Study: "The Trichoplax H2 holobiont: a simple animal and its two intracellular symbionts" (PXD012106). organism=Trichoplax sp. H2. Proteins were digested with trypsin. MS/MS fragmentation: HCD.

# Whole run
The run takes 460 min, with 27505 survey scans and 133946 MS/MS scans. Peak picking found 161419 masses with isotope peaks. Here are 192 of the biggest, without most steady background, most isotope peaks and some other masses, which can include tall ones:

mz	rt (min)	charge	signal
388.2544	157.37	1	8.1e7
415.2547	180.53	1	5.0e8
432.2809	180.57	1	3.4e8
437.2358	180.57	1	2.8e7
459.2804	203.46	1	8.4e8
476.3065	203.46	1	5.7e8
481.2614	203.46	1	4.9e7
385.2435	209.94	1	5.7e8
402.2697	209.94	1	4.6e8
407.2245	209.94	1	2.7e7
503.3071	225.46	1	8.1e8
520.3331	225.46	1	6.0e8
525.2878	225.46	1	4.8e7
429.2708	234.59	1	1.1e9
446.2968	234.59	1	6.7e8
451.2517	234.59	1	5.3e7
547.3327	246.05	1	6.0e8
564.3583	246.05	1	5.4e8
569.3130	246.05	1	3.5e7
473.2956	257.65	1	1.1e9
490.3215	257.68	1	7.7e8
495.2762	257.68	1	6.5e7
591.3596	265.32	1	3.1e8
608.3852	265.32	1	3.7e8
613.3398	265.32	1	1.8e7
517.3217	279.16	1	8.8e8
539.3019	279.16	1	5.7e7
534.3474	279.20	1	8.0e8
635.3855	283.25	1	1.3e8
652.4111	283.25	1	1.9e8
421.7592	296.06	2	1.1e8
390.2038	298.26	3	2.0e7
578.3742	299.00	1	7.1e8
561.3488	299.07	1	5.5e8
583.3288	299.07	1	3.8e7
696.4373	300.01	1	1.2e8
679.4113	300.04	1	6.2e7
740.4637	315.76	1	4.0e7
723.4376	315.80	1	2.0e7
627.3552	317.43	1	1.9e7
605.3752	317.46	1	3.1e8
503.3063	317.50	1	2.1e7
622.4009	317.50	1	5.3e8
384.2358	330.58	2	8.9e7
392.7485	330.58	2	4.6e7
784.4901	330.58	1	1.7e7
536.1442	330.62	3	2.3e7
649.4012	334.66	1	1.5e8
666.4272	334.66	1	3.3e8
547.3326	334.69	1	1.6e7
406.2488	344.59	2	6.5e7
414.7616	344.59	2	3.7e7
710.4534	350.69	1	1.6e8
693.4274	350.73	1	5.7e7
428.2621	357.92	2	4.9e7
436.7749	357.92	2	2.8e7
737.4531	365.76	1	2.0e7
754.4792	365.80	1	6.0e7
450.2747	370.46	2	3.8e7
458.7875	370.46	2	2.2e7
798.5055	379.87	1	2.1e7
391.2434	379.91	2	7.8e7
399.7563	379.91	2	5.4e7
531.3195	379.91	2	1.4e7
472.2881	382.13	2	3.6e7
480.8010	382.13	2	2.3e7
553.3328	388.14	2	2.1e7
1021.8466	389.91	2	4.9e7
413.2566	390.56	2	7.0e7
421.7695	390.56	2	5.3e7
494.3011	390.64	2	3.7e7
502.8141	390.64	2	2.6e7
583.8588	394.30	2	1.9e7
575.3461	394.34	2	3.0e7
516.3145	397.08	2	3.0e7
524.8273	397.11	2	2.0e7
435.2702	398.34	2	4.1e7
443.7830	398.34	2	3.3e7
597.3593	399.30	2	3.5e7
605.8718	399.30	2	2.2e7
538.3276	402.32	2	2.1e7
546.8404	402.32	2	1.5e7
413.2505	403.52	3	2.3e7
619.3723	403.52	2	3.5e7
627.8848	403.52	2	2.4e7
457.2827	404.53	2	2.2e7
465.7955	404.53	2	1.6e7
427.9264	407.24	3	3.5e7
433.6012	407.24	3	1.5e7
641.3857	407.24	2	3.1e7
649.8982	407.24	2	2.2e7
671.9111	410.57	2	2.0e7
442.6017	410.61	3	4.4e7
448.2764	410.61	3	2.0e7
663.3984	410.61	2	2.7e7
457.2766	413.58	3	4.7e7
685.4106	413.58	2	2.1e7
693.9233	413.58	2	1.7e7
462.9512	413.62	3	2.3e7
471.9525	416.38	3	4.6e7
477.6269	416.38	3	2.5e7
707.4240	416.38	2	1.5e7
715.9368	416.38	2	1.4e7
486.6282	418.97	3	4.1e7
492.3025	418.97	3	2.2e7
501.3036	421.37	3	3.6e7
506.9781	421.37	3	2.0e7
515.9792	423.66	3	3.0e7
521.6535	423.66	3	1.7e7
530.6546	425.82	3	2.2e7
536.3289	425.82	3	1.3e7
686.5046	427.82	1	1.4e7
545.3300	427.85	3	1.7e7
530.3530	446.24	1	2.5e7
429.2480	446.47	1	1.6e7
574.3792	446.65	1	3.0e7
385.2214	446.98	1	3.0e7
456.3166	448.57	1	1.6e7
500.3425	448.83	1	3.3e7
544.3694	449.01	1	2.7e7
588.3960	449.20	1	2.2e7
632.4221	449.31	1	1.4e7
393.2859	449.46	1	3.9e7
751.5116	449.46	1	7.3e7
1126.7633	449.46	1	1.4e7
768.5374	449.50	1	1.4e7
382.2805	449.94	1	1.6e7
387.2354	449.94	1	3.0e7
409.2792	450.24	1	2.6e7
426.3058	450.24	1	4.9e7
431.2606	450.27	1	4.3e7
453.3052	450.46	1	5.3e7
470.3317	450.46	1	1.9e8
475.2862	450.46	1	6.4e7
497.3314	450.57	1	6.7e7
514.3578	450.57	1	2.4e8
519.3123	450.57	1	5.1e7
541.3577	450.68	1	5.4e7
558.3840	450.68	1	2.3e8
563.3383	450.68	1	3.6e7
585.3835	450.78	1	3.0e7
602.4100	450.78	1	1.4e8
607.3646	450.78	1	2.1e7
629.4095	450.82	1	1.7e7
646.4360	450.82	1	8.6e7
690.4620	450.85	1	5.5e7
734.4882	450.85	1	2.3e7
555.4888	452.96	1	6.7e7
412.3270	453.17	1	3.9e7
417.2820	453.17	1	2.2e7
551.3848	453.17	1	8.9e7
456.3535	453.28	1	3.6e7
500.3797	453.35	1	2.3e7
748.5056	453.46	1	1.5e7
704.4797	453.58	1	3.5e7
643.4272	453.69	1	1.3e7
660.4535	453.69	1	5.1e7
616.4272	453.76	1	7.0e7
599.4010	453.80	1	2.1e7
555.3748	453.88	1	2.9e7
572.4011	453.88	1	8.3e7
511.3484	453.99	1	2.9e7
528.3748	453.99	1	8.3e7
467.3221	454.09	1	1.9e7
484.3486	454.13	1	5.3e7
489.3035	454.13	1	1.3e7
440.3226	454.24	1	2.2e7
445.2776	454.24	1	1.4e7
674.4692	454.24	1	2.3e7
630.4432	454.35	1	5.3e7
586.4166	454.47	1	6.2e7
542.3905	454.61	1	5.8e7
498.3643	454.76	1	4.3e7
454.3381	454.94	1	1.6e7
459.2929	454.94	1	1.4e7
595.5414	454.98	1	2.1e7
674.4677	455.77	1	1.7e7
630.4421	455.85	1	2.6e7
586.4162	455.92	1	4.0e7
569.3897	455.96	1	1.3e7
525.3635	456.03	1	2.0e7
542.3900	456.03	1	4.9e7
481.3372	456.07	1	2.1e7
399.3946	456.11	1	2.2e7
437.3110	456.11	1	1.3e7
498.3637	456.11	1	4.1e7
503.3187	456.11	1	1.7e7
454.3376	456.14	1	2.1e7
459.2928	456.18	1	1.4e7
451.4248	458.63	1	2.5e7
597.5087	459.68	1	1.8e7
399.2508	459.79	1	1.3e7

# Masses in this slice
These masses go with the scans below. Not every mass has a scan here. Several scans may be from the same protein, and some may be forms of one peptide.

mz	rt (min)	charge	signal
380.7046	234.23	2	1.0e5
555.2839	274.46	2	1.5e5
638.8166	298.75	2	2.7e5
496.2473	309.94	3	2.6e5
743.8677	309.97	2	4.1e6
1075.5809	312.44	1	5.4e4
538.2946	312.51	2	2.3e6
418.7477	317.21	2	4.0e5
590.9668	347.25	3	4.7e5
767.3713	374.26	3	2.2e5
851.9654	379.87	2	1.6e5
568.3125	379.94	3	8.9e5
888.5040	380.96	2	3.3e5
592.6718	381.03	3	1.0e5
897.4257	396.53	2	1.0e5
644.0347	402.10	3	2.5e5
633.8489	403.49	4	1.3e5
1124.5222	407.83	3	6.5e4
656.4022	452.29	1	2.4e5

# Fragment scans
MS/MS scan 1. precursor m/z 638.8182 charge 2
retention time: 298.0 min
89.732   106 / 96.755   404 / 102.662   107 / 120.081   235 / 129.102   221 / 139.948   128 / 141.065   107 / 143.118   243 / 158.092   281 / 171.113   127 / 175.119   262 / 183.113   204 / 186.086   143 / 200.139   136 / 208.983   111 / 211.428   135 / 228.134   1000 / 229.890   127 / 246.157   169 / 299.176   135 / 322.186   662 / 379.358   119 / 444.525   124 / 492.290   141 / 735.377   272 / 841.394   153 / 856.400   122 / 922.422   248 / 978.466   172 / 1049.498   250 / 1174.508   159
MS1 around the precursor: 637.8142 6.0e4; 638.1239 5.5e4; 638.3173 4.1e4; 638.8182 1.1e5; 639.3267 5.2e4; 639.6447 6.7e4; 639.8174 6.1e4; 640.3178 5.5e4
Best match: LNANEDQAVFR (high, 99%)
Annotated peaks: 175.119 -> y_1 +R; 322.186 -> y_2 +F; 492.290 -> y_4 +AV; 735.377 -> y_6 +DQ; 978.466 -> y_8 +NE; 1049.498 -> y_9 +A; 228.134 -> b_2 +LN; 299.176 -> b_3 +A; 158.092 -> y_1-NH3; 200.139 -> a_2; 143.118 -> internal AV-CO; 171.113 -> internal AV; 186.086 -> internal NA; 120.081 -> imm. F

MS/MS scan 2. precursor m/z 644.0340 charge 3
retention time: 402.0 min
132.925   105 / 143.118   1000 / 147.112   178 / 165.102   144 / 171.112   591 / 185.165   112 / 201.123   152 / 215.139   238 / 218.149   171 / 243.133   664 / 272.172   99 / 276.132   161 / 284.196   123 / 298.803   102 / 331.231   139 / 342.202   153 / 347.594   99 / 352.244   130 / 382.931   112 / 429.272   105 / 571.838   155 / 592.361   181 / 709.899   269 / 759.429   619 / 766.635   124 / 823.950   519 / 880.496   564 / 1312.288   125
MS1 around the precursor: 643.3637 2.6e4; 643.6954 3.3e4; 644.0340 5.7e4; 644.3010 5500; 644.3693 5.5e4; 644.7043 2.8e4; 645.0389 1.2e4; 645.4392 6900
Best match: AVIEVFEGLDKVEGILAK (high, 99%)
Annotated peaks: 147.112 -> y_1 +K; 218.149 -> y_2 +A; 331.231 -> y_3 +L; 429.272 -> y_8^2+; 571.838 -> y_11^2+ +GLD; 709.899 -> y_13^2+ +FE; 759.429 -> y_14^2+ +V; 823.950 -> y_15^2+ +E; 880.496 -> y_16^2+ +I; 171.112 -> b_2 +AV; 284.196 -> b_3 +I; 201.123 -> y_2-NH3; 143.118 -> a_2; 215.139 -> internal IE-CO; 243.133 -> internal IE; 342.202 -> internal VIE

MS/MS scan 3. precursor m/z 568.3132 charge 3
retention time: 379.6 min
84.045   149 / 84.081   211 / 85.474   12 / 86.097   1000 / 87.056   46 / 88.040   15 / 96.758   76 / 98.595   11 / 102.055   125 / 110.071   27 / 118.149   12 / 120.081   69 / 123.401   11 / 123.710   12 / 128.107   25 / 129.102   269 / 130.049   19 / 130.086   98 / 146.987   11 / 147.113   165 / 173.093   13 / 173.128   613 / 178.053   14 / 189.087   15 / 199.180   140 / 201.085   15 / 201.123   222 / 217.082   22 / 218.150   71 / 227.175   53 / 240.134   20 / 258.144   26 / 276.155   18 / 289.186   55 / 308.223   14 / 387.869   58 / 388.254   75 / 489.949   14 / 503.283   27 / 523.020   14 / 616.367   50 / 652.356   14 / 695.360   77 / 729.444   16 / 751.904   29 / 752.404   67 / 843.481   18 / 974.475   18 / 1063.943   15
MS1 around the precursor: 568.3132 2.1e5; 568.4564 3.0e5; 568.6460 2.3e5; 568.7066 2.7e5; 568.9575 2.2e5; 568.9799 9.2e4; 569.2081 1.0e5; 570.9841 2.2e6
Best match: SLLSESDKNILDVAAK (high, 99%)
Annotated peaks: 147.113 -> y_1 +K; 218.150 -> y_2 +A; 289.186 -> y_3 +A; 388.254 -> y_4 +V; 503.283 -> y_5 +D; 616.367 -> y_6 +L; 729.444 -> y_7 +I; 843.481 -> y_8 +N; 695.360 -> y_13^2+; 751.904 -> y_14^2+ +L; 201.123 -> b_2 +SL; 974.475 -> b_9; 129.102 -> y_1-H2O; 130.086 -> y_1-NH3; 173.128 -> a_2; 189.087 -> internal SE-CO; 199.180 -> internal LL-CO; 217.082 -> internal SE; 227.175 -> internal LL; 84.045 -> imm. E-H2O; 84.081 -> imm. K-NH3; 86.097 -> imm. L/I; 87.056 -> imm. N; 88.040 -> imm. D; 102.055 -> imm. E

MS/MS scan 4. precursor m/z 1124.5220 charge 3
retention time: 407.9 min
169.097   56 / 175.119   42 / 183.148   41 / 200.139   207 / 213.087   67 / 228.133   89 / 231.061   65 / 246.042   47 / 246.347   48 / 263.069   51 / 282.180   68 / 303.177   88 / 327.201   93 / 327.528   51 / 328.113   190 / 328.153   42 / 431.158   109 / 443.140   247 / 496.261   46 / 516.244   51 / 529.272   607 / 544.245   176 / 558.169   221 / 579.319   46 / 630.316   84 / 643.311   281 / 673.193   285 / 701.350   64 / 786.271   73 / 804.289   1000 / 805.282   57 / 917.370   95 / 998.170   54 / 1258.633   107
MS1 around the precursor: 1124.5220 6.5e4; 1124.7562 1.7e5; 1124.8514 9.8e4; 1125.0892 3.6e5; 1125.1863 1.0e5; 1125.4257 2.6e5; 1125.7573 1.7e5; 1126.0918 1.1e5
Best match: NIVVNNESSEIISMLNSEFNEFC[Carbamidomethyl]ATPEQR (fairly high, 90%)
Annotated peaks: 175.119 -> y_1 +R; 303.177 -> y_2 +Q; 529.272 -> y_4 +PE; 630.316 -> y_5 +T; 701.350 -> y_6 +A; 228.133 -> b_2 +NI; 327.201 -> b_3 +V; 200.139 -> a_2

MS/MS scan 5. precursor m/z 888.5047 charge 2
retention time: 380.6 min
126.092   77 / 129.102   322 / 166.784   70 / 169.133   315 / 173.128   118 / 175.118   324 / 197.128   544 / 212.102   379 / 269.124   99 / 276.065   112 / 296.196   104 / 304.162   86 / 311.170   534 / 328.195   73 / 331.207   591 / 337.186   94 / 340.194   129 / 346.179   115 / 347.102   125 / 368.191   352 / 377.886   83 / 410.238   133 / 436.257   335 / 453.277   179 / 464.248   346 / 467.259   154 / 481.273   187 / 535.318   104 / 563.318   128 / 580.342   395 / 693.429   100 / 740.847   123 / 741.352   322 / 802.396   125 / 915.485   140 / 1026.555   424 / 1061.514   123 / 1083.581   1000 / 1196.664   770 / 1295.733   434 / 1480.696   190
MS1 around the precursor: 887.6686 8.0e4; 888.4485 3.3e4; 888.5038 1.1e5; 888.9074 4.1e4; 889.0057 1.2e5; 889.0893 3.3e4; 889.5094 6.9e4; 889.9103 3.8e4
Best match: IGPNVVIGPDVVIGDGVR (fairly high, 90%)
Annotated peaks: 175.118 -> y_1 +R; 331.207 -> y_3 +GV; 1026.555 -> y_10; 1083.581 -> y_11 +G; 1196.664 -> y_12 +I; 1295.733 -> y_13 +V; 481.273 -> b_5; 580.342 -> b_6 +V; 693.429 -> b_7 +I; 464.248 -> b_5-NH3; 563.318 -> b_6-NH3; 453.277 -> a_5; 212.102 -> internal PN; 269.124 -> internal GPN; 311.170 -> internal PNV; 368.191 -> internal GPNV; 410.238 -> internal PNVV

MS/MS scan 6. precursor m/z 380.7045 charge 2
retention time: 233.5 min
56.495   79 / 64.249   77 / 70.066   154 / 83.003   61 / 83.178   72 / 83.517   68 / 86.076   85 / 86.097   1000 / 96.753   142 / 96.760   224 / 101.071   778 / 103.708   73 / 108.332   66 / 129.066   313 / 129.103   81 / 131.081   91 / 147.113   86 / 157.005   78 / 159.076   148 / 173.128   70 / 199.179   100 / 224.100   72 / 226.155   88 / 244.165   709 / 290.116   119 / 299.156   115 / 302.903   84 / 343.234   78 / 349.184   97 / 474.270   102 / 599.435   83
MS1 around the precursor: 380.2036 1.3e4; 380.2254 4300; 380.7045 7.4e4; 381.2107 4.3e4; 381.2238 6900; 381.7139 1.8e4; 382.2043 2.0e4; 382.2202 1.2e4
Best match: GASAMVPK (high, 99%)
Annotated peaks: 147.113 -> y_1 +K; 244.165 -> y_2 +P; 343.234 -> y_3 +V; 474.270 -> y_4 +M; 129.066 -> b_2 +GA; 129.103 -> y_1-H2O; 226.155 -> y_2-H2O; 101.071 -> a_2; 131.081 -> internal AS-CO; 159.076 -> internal AS; 290.116 -> internal SAM; 70.066 -> imm. P

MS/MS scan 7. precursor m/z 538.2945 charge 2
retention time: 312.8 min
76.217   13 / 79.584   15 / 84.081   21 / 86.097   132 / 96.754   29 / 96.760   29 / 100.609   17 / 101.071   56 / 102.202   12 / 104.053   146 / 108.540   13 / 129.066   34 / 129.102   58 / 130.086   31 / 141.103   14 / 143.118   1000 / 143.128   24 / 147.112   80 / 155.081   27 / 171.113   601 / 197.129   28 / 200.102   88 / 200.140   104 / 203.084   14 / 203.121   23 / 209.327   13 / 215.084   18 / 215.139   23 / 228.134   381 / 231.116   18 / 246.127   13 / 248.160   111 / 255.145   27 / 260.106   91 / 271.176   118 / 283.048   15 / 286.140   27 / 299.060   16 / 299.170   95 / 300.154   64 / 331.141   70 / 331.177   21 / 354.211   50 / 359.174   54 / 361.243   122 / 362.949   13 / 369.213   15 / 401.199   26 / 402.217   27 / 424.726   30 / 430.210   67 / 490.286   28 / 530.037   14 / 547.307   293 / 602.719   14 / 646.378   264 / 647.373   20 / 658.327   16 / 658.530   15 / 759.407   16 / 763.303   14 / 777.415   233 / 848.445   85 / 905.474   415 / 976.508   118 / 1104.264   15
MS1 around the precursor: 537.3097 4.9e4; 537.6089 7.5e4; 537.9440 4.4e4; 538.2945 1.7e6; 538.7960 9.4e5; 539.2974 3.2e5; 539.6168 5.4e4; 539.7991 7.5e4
Best match: VAGAMVGELTK (high, 99%)
Annotated peaks: 147.112 -> y_1 +K; 248.160 -> y_2 +T; 361.243 -> y_3 +L; 490.286 -> y_4 +E; 547.307 -> y_5 +G; 646.378 -> y_6 +V; 777.415 -> y_7 +M; 848.445 -> y_8 +A; 424.726 -> y_8^2+; 905.474 -> y_9 +G; 976.508 -> y_10 +A; 171.113 -> b_2 +VA; 228.134 -> b_3 +G; 299.170 -> b_4 +A; 430.210 -> b_5 +M; 129.102 -> y_1-H2O; 130.086 -> y_1-NH3; 759.407 -> y_7-H2O; 143.118 -> a_2; 200.140 -> a_3; 271.176 -> a_4; 402.217 -> a_5; 101.071 -> internal AG-CO; 129.066 -> internal AG; 197.129 -> internal LT-H2O; 200.102 -> internal AGA; 203.084 -> internal AM; 203.121 -> internal MV-CO; 215.139 -> internal LT; 231.116 -> internal MV; 260.106 -> internal GAM; 286.140 -> internal VGE; 300.154 -> internal GEL; 331.141 -> internal AGAM; 359.174 -> internal GAMV; 401.199 -> internal GELT; 84.081 -> imm. K-NH3; 86.097 -> imm. L/I; 104.053 -> imm. M

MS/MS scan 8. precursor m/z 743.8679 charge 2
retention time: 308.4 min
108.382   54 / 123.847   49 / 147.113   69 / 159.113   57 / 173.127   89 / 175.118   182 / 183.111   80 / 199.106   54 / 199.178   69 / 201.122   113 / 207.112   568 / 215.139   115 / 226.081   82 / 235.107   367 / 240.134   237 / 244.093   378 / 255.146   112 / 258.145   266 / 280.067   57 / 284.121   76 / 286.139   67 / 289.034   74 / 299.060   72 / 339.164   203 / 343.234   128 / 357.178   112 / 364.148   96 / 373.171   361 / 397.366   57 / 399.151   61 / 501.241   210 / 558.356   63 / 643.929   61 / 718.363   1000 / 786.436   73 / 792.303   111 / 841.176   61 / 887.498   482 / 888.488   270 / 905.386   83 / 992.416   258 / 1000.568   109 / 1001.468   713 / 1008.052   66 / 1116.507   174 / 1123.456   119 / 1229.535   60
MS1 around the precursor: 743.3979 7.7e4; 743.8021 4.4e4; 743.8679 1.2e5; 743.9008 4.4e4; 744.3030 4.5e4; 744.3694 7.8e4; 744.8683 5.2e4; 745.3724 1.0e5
Best match: ISGLDPADPNFQGR (fairly high, 90%)
Annotated peaks: 175.118 -> y_1 +R; 718.363 -> y_6; 1001.468 -> y_9 +PAD; 501.241 -> y_9^2+; 1116.507 -> y_10 +D; 201.122 -> b_2 +IS; 258.145 -> b_3 +G; 183.111 -> b_2-H2O; 240.134 -> b_3-H2O; 173.127 -> a_2; 284.121 -> internal DPA; 286.139 -> internal GLD; 373.171 -> internal SGLD; 399.151 -> internal DPAD

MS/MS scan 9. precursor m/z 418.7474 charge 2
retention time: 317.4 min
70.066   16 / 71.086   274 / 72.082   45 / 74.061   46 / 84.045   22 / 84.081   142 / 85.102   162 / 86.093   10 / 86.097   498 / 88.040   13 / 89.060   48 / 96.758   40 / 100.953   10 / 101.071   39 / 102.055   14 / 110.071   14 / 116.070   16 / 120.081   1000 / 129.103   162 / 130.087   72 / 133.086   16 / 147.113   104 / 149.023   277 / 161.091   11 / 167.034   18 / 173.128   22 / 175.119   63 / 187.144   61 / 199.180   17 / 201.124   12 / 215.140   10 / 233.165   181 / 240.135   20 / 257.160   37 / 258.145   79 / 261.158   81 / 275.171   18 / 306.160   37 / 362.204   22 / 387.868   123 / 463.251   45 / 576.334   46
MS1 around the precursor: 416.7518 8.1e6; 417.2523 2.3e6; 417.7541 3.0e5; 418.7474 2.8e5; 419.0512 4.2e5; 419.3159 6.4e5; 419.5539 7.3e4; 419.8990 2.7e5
Best match: LFLTTNK (fairly high, 95%)
Annotated peaks: 147.113 -> y_1 +K; 362.204 -> y_3 +TN; 463.251 -> y_4 +T; 261.158 -> b_2 +LF; 576.334 -> b_5 +LTT; 129.103 -> y_1-H2O; 130.087 -> y_1-NH3; 233.165 -> a_2; 187.144 -> internal LT-CO; 215.140 -> internal LT; 74.061 -> imm. T; 84.081 -> imm. K-NH3; 86.097 -> imm. L/I; 120.081 -> imm. F

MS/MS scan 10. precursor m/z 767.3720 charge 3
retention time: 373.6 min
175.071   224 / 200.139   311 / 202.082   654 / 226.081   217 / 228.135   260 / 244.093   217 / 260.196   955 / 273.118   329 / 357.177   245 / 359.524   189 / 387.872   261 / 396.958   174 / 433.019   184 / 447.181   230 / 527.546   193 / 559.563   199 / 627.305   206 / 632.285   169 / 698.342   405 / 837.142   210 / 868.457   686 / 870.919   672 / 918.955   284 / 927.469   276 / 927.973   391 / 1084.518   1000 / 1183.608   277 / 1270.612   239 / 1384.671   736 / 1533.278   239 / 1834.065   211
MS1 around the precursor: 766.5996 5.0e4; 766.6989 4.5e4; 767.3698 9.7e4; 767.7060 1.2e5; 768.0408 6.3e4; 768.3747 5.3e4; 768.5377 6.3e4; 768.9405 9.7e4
Best match: SSSNALENINSVSEGIAHDDLK (high, 99%)
Annotated peaks: 260.196 -> y_2 +LK; 627.305 -> y_5 +HDD; 698.342 -> y_6 +A; 868.457 -> y_8 +GI; 1084.518 -> y_10 +SE; 1183.608 -> y_11 +V; 1270.612 -> y_12 +S; 1384.671 -> y_13 +N; 870.919 -> y_16^2+ +ENI; 927.469 -> y_17^2+ +L; 175.071 -> b_2 +SS; 447.181 -> b_5 +SNA; 918.955 -> y_17-NH3^2+; 244.093 -> b_3-H2O; 200.139 -> internal NI-CO; 202.082 -> internal SN; 228.135 -> internal NI; 273.118 -> internal SNA; 357.177 -> internal LEN; 927.973 -> y_17^2+ isotope

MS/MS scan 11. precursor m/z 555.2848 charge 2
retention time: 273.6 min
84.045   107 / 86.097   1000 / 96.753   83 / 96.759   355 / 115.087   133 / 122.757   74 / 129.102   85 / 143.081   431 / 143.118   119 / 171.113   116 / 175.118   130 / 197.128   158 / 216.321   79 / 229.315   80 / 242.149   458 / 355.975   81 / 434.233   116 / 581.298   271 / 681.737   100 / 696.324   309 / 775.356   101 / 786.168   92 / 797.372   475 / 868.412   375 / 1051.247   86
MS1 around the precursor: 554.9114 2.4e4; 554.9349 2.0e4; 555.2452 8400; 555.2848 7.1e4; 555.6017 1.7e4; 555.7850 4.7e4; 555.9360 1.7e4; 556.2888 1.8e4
Best match: AAVATDFTTGR (high, 99%)
Annotated peaks: 175.118 -> y_1 +R; 434.233 -> y_4 +TTG; 581.298 -> y_5 +F; 696.324 -> y_6 +D; 797.372 -> y_7 +T; 868.412 -> y_8 +A; 143.081 -> b_2 +AA; 242.149 -> b_3 +V; 115.087 -> a_2; 143.118 -> internal AV-CO; 171.113 -> internal AV

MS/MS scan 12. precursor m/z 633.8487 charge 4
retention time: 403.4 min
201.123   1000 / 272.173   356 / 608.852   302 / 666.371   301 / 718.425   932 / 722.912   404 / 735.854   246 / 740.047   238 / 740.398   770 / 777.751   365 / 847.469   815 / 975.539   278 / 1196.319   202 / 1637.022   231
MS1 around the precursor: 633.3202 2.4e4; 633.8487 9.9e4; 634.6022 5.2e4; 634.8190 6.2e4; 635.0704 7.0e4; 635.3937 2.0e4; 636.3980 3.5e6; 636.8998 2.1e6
Best match: SLLSESDKNILDVAAKEFSIVPR isolated at M+1 (fairly high, 90%)
Annotated peaks: 272.173 -> y_2 +PR; 718.425 -> y_6; 847.469 -> y_7 +E; 608.852 -> y_11^2+; 666.371 -> y_12^2+ +D; 722.912 -> y_13^2+ +L; 777.751 -> y_21^3+; 201.123 -> b_2 +SL

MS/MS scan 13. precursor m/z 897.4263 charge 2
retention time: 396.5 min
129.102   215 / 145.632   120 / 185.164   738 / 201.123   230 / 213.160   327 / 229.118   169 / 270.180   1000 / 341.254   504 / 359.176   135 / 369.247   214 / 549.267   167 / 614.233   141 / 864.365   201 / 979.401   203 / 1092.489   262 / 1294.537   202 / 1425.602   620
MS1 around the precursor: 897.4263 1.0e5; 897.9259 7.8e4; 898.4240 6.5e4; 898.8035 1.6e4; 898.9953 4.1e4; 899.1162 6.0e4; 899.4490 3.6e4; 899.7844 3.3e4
Best match: VLGVMAMIDEGETDWK (high, 99%)
Annotated peaks: 549.267 -> y_4; 864.365 -> y_7 +EGE; 979.401 -> y_8 +D; 1092.489 -> y_9 +I; 1425.602 -> y_12 +MAM; 213.160 -> b_2 +VL; 270.180 -> b_3 +G; 369.247 -> b_4 +V; 129.102 -> y_1-H2O; 185.164 -> a_2; 341.254 -> a_4; 201.123 -> internal ID-CO; 229.118 -> internal ID; 359.176 -> internal GVMA

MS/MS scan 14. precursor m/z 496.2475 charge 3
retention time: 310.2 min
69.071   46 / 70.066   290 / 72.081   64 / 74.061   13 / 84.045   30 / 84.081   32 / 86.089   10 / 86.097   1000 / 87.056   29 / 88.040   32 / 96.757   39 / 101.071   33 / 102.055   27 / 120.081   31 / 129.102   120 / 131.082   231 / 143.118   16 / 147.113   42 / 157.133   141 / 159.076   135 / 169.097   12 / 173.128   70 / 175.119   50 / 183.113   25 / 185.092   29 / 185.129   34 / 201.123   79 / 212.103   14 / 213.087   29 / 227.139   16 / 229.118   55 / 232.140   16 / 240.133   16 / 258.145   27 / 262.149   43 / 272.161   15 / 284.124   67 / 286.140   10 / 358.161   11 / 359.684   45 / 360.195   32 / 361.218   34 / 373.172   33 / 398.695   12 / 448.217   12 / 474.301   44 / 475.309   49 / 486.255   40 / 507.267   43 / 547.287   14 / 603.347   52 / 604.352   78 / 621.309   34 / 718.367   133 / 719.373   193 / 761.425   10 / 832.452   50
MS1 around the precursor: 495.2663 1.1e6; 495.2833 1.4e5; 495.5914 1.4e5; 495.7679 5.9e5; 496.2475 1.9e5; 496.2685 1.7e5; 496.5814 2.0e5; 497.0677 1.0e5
The same neutral mass as scan 8, at another charge, but 2 min later. Shared peaks include that scan's b_2, b_3, y_1 and y_6.
Best match: ISGLDPADPNFQGR (high, 99%)
Annotated peaks: 175.119 -> y_1 +R; 232.140 -> y_2 +G; 360.195 -> y_3 +Q; 507.267 -> y_4 +F; 621.309 -> y_5 +N; 718.367 -> y_6 +P; 359.684 -> y_6^2+; 201.123 -> b_2 +IS; 258.145 -> b_3 +G; 486.255 -> b_5 +LD; 183.113 -> b_2-H2O; 240.133 -> b_3-H2O; 173.128 -> a_2; 169.097 -> internal PA; 185.092 -> internal DP-CO; 212.103 -> internal PN; 213.087 -> internal DP; 229.118 -> internal LD; 284.124 -> internal DPA; 286.140 -> internal GLD; 373.172 -> internal SGLD; 70.066 -> imm. P; 84.045 -> imm. Q-NH3; 86.097 -> imm. L/I; 87.056 -> imm. N; 88.040 -> imm. D; 101.071 -> imm. Q; 120.081 -> imm. F
Likely co-fragmented peptide: SAIDEIVSR/2 at m/z 495.27, with 159.076 -> b_2; 262.149 -> y_2; 272.161 -> b_3; 361.218 -> y_3; 474.301 -> y_4; 603.347 -> y_5

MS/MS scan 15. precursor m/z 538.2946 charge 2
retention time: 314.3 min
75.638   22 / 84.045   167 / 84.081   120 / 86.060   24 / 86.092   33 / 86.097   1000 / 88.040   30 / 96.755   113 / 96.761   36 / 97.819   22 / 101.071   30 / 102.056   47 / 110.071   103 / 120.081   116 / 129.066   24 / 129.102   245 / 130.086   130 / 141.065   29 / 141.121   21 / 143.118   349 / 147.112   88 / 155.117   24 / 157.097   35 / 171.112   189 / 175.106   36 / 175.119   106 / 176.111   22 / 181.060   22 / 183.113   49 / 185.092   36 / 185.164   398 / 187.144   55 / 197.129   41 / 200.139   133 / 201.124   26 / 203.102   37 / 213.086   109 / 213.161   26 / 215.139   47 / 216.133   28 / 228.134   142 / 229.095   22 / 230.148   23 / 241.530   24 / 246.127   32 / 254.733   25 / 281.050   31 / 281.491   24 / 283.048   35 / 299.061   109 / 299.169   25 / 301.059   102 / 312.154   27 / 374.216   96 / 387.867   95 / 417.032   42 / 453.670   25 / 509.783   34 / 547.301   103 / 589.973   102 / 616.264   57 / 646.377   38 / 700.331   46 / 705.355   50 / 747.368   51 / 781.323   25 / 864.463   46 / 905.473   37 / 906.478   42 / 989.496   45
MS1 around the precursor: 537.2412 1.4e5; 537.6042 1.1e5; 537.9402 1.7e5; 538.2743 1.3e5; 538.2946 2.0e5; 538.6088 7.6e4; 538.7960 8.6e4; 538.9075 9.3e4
Same precursor as scan 7, but 2 min later. Recurring here: scan 7's b_2, b_3, b_4, y_1, y_5, y_6 and y_9.
Best match: VAGAMVGELTK (high, 99%)
Annotated peaks: 147.112 -> y_1 +K; 547.301 -> y_5; 646.377 -> y_6 +V; 905.473 -> y_9 +GAM; 171.112 -> b_2 +VA; 228.134 -> b_3 +G; 299.169 -> b_4 +A; 129.102 -> y_1-H2O; 130.086 -> y_1-NH3; 230.148 -> y_2-H2O; 143.118 -> a_2; 200.139 -> a_3; 84.045 -> imm. E-H2O; 84.081 -> imm. K-NH3; 86.097 -> imm. L/I; 102.056 -> imm. E; 906.478 -> y_9 isotope

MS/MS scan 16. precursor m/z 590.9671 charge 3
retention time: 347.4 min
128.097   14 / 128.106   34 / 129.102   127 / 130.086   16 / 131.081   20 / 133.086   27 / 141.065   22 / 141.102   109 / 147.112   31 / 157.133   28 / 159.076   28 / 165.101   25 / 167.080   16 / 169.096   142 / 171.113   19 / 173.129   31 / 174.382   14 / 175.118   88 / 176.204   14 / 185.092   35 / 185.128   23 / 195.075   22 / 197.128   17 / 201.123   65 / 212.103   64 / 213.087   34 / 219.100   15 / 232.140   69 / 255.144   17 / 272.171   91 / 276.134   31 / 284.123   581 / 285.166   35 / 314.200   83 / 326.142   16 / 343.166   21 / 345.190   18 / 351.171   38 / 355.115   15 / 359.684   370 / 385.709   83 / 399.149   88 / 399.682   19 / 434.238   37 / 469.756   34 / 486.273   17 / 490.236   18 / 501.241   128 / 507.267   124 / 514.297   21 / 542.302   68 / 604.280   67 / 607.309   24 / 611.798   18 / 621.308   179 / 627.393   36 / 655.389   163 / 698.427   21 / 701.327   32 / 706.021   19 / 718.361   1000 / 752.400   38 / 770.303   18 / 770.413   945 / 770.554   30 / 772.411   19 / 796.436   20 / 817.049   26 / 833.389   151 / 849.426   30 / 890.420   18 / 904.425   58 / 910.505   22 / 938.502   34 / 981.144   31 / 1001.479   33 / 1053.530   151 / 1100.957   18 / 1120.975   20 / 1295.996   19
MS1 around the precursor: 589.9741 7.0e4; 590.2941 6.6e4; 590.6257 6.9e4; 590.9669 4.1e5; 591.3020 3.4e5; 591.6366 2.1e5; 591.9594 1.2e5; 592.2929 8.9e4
Compared with scan 8, the neutral mass is about 284.16 Da heavier. The peaks in common include that scan's y_1, y_6, y_9 and y_9^2+. Shifted by that mass: scan 8's b_3 to 542.302 (b_6 here).
Best match: AGRISGLDPADPNFQGR (high, 99%)
Annotated peaks: 175.118 -> y_1 +R; 232.140 -> y_2 +G; 507.267 -> y_4 +FQ; 621.308 -> y_5 +N; 718.361 -> y_6 +P; 359.684 -> y_6^2+; 833.389 -> y_7 +D; 904.425 -> y_8 +A; 1001.479 -> y_9 +P; 501.241 -> y_9^2+; 285.166 -> b_3 +AGR; 542.302 -> b_6 +ISG; 655.389 -> b_7 +L; 770.413 -> b_8 +D; 385.709 -> b_8^2+; 434.238 -> b_9^2+ +P; 938.502 -> b_10 +A; 469.756 -> b_10^2+; 1053.530 -> b_11 +D; 490.236 -> y_4-NH3; 604.280 -> y_5-NH3; 351.171 -> y_6-NH3^2+; 752.400 -> b_8-H2O; 627.393 -> a_7; 910.505 -> a_10; 141.102 -> internal PA-CO; 169.096 -> internal PA; 171.113 -> internal GL; 173.129 -> internal IS-CO; 185.092 -> internal DP-CO; 201.123 -> internal IS; 212.103 -> internal PN; 213.087 -> internal DP; 276.134 -> internal FQ; 284.123 -> internal DPA; 399.149 -> internal DPAD

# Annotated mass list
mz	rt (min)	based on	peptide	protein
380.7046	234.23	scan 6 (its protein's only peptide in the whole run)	GASAMVPK	TCTP domain-containing protein (B3RLY3) (rests on one peptide)
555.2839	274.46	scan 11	AAVATDFTTGR	Uncharacterized protein (B3RU66)
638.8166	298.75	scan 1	LNANEDQAVFR	Uncharacterized protein (B3RU66)
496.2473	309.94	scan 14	ISGLDPADPNFQGR	Lipase domain-containing protein (B3S1S7)
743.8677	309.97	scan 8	ISGLDPADPNFQGR	Lipase domain-containing protein (B3S1S7)
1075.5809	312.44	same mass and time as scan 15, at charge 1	VAGAMVGELTK	Lipase domain-containing protein (B3S1S7)
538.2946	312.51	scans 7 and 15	VAGAMVGELTK	Lipase domain-containing protein (B3S1S7)
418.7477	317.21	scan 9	LFLTTNK	Lipase domain-containing protein (B3S1S7)
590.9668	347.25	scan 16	AGRISGLDPADPNFQGR	Lipase domain-containing protein (B3S1S7)
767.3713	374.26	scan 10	SSSNALENINSVSEGIAHDDLK	Nucleolar protein 56 (B3S2U4)
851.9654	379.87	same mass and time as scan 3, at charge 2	SLLSESDKNILDVAAK	Coiled-coil domain-containing protein (B3S9U3)
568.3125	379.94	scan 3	SLLSESDKNILDVAAK	Coiled-coil domain-containing protein (B3S9U3)
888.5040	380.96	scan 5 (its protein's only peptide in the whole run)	IGPNVVIGPDVVIGDGVR	mannose-1-phosphate guanylyltransferase (B3SCS7) (rests on one peptide)
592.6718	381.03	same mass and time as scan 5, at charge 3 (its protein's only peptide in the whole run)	IGPNVVIGPDVVIGDGVR	mannose-1-phosphate guanylyltransferase (B3SCS7) (rests on one peptide)
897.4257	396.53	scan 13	VLGVMAMIDEGETDWK	Inorganic pyrophosphatase (B3RW07)
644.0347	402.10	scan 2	AVIEVFEGLDKVEGILAK	GST C-terminal domain-containing protein (B3RX23)
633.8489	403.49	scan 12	SLLSESDKNILDVAAKEFSIVPR isolated at M+1	Coiled-coil domain-containing protein (B3S9U3)
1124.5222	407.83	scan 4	NIVVNNESSEIISMLNSEFNEFC[Carbamidomethyl]ATPEQR	GST C-terminal domain-containing protein (B3RX23)
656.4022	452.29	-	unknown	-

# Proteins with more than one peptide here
- Scans 1 and 11: 2 peptides of Uncharacterized protein (TRIADDRAFT_55173, B3RU66, Trichoplax adhaerens). These scans cover residues 196-206 and 327-337 of its 557 residues.
- Scans 2 and 4: 2 peptides of GST C-terminal domain-containing protein (TRIADDRAFT_24899, B3RX23, Trichoplax adhaerens). These scans cover residues 139-167 and 210-227 of its 329 residues.
- Scans 3 and 12: 2 peptides of Coiled-coil domain-containing protein (TRIADDRAFT_64312, B3S9U3, Trichoplax adhaerens). These scans cover residues 154-176 of its 213 residues.
- Scans 7, 8, 9, 14, 15 and 16: 4 peptides of Lipase domain-containing protein (TRIADDRAFT_57870, B3S1S7, Trichoplax adhaerens). These scans cover residues 119-129, 160-176 and 312-318 of its 352 residues.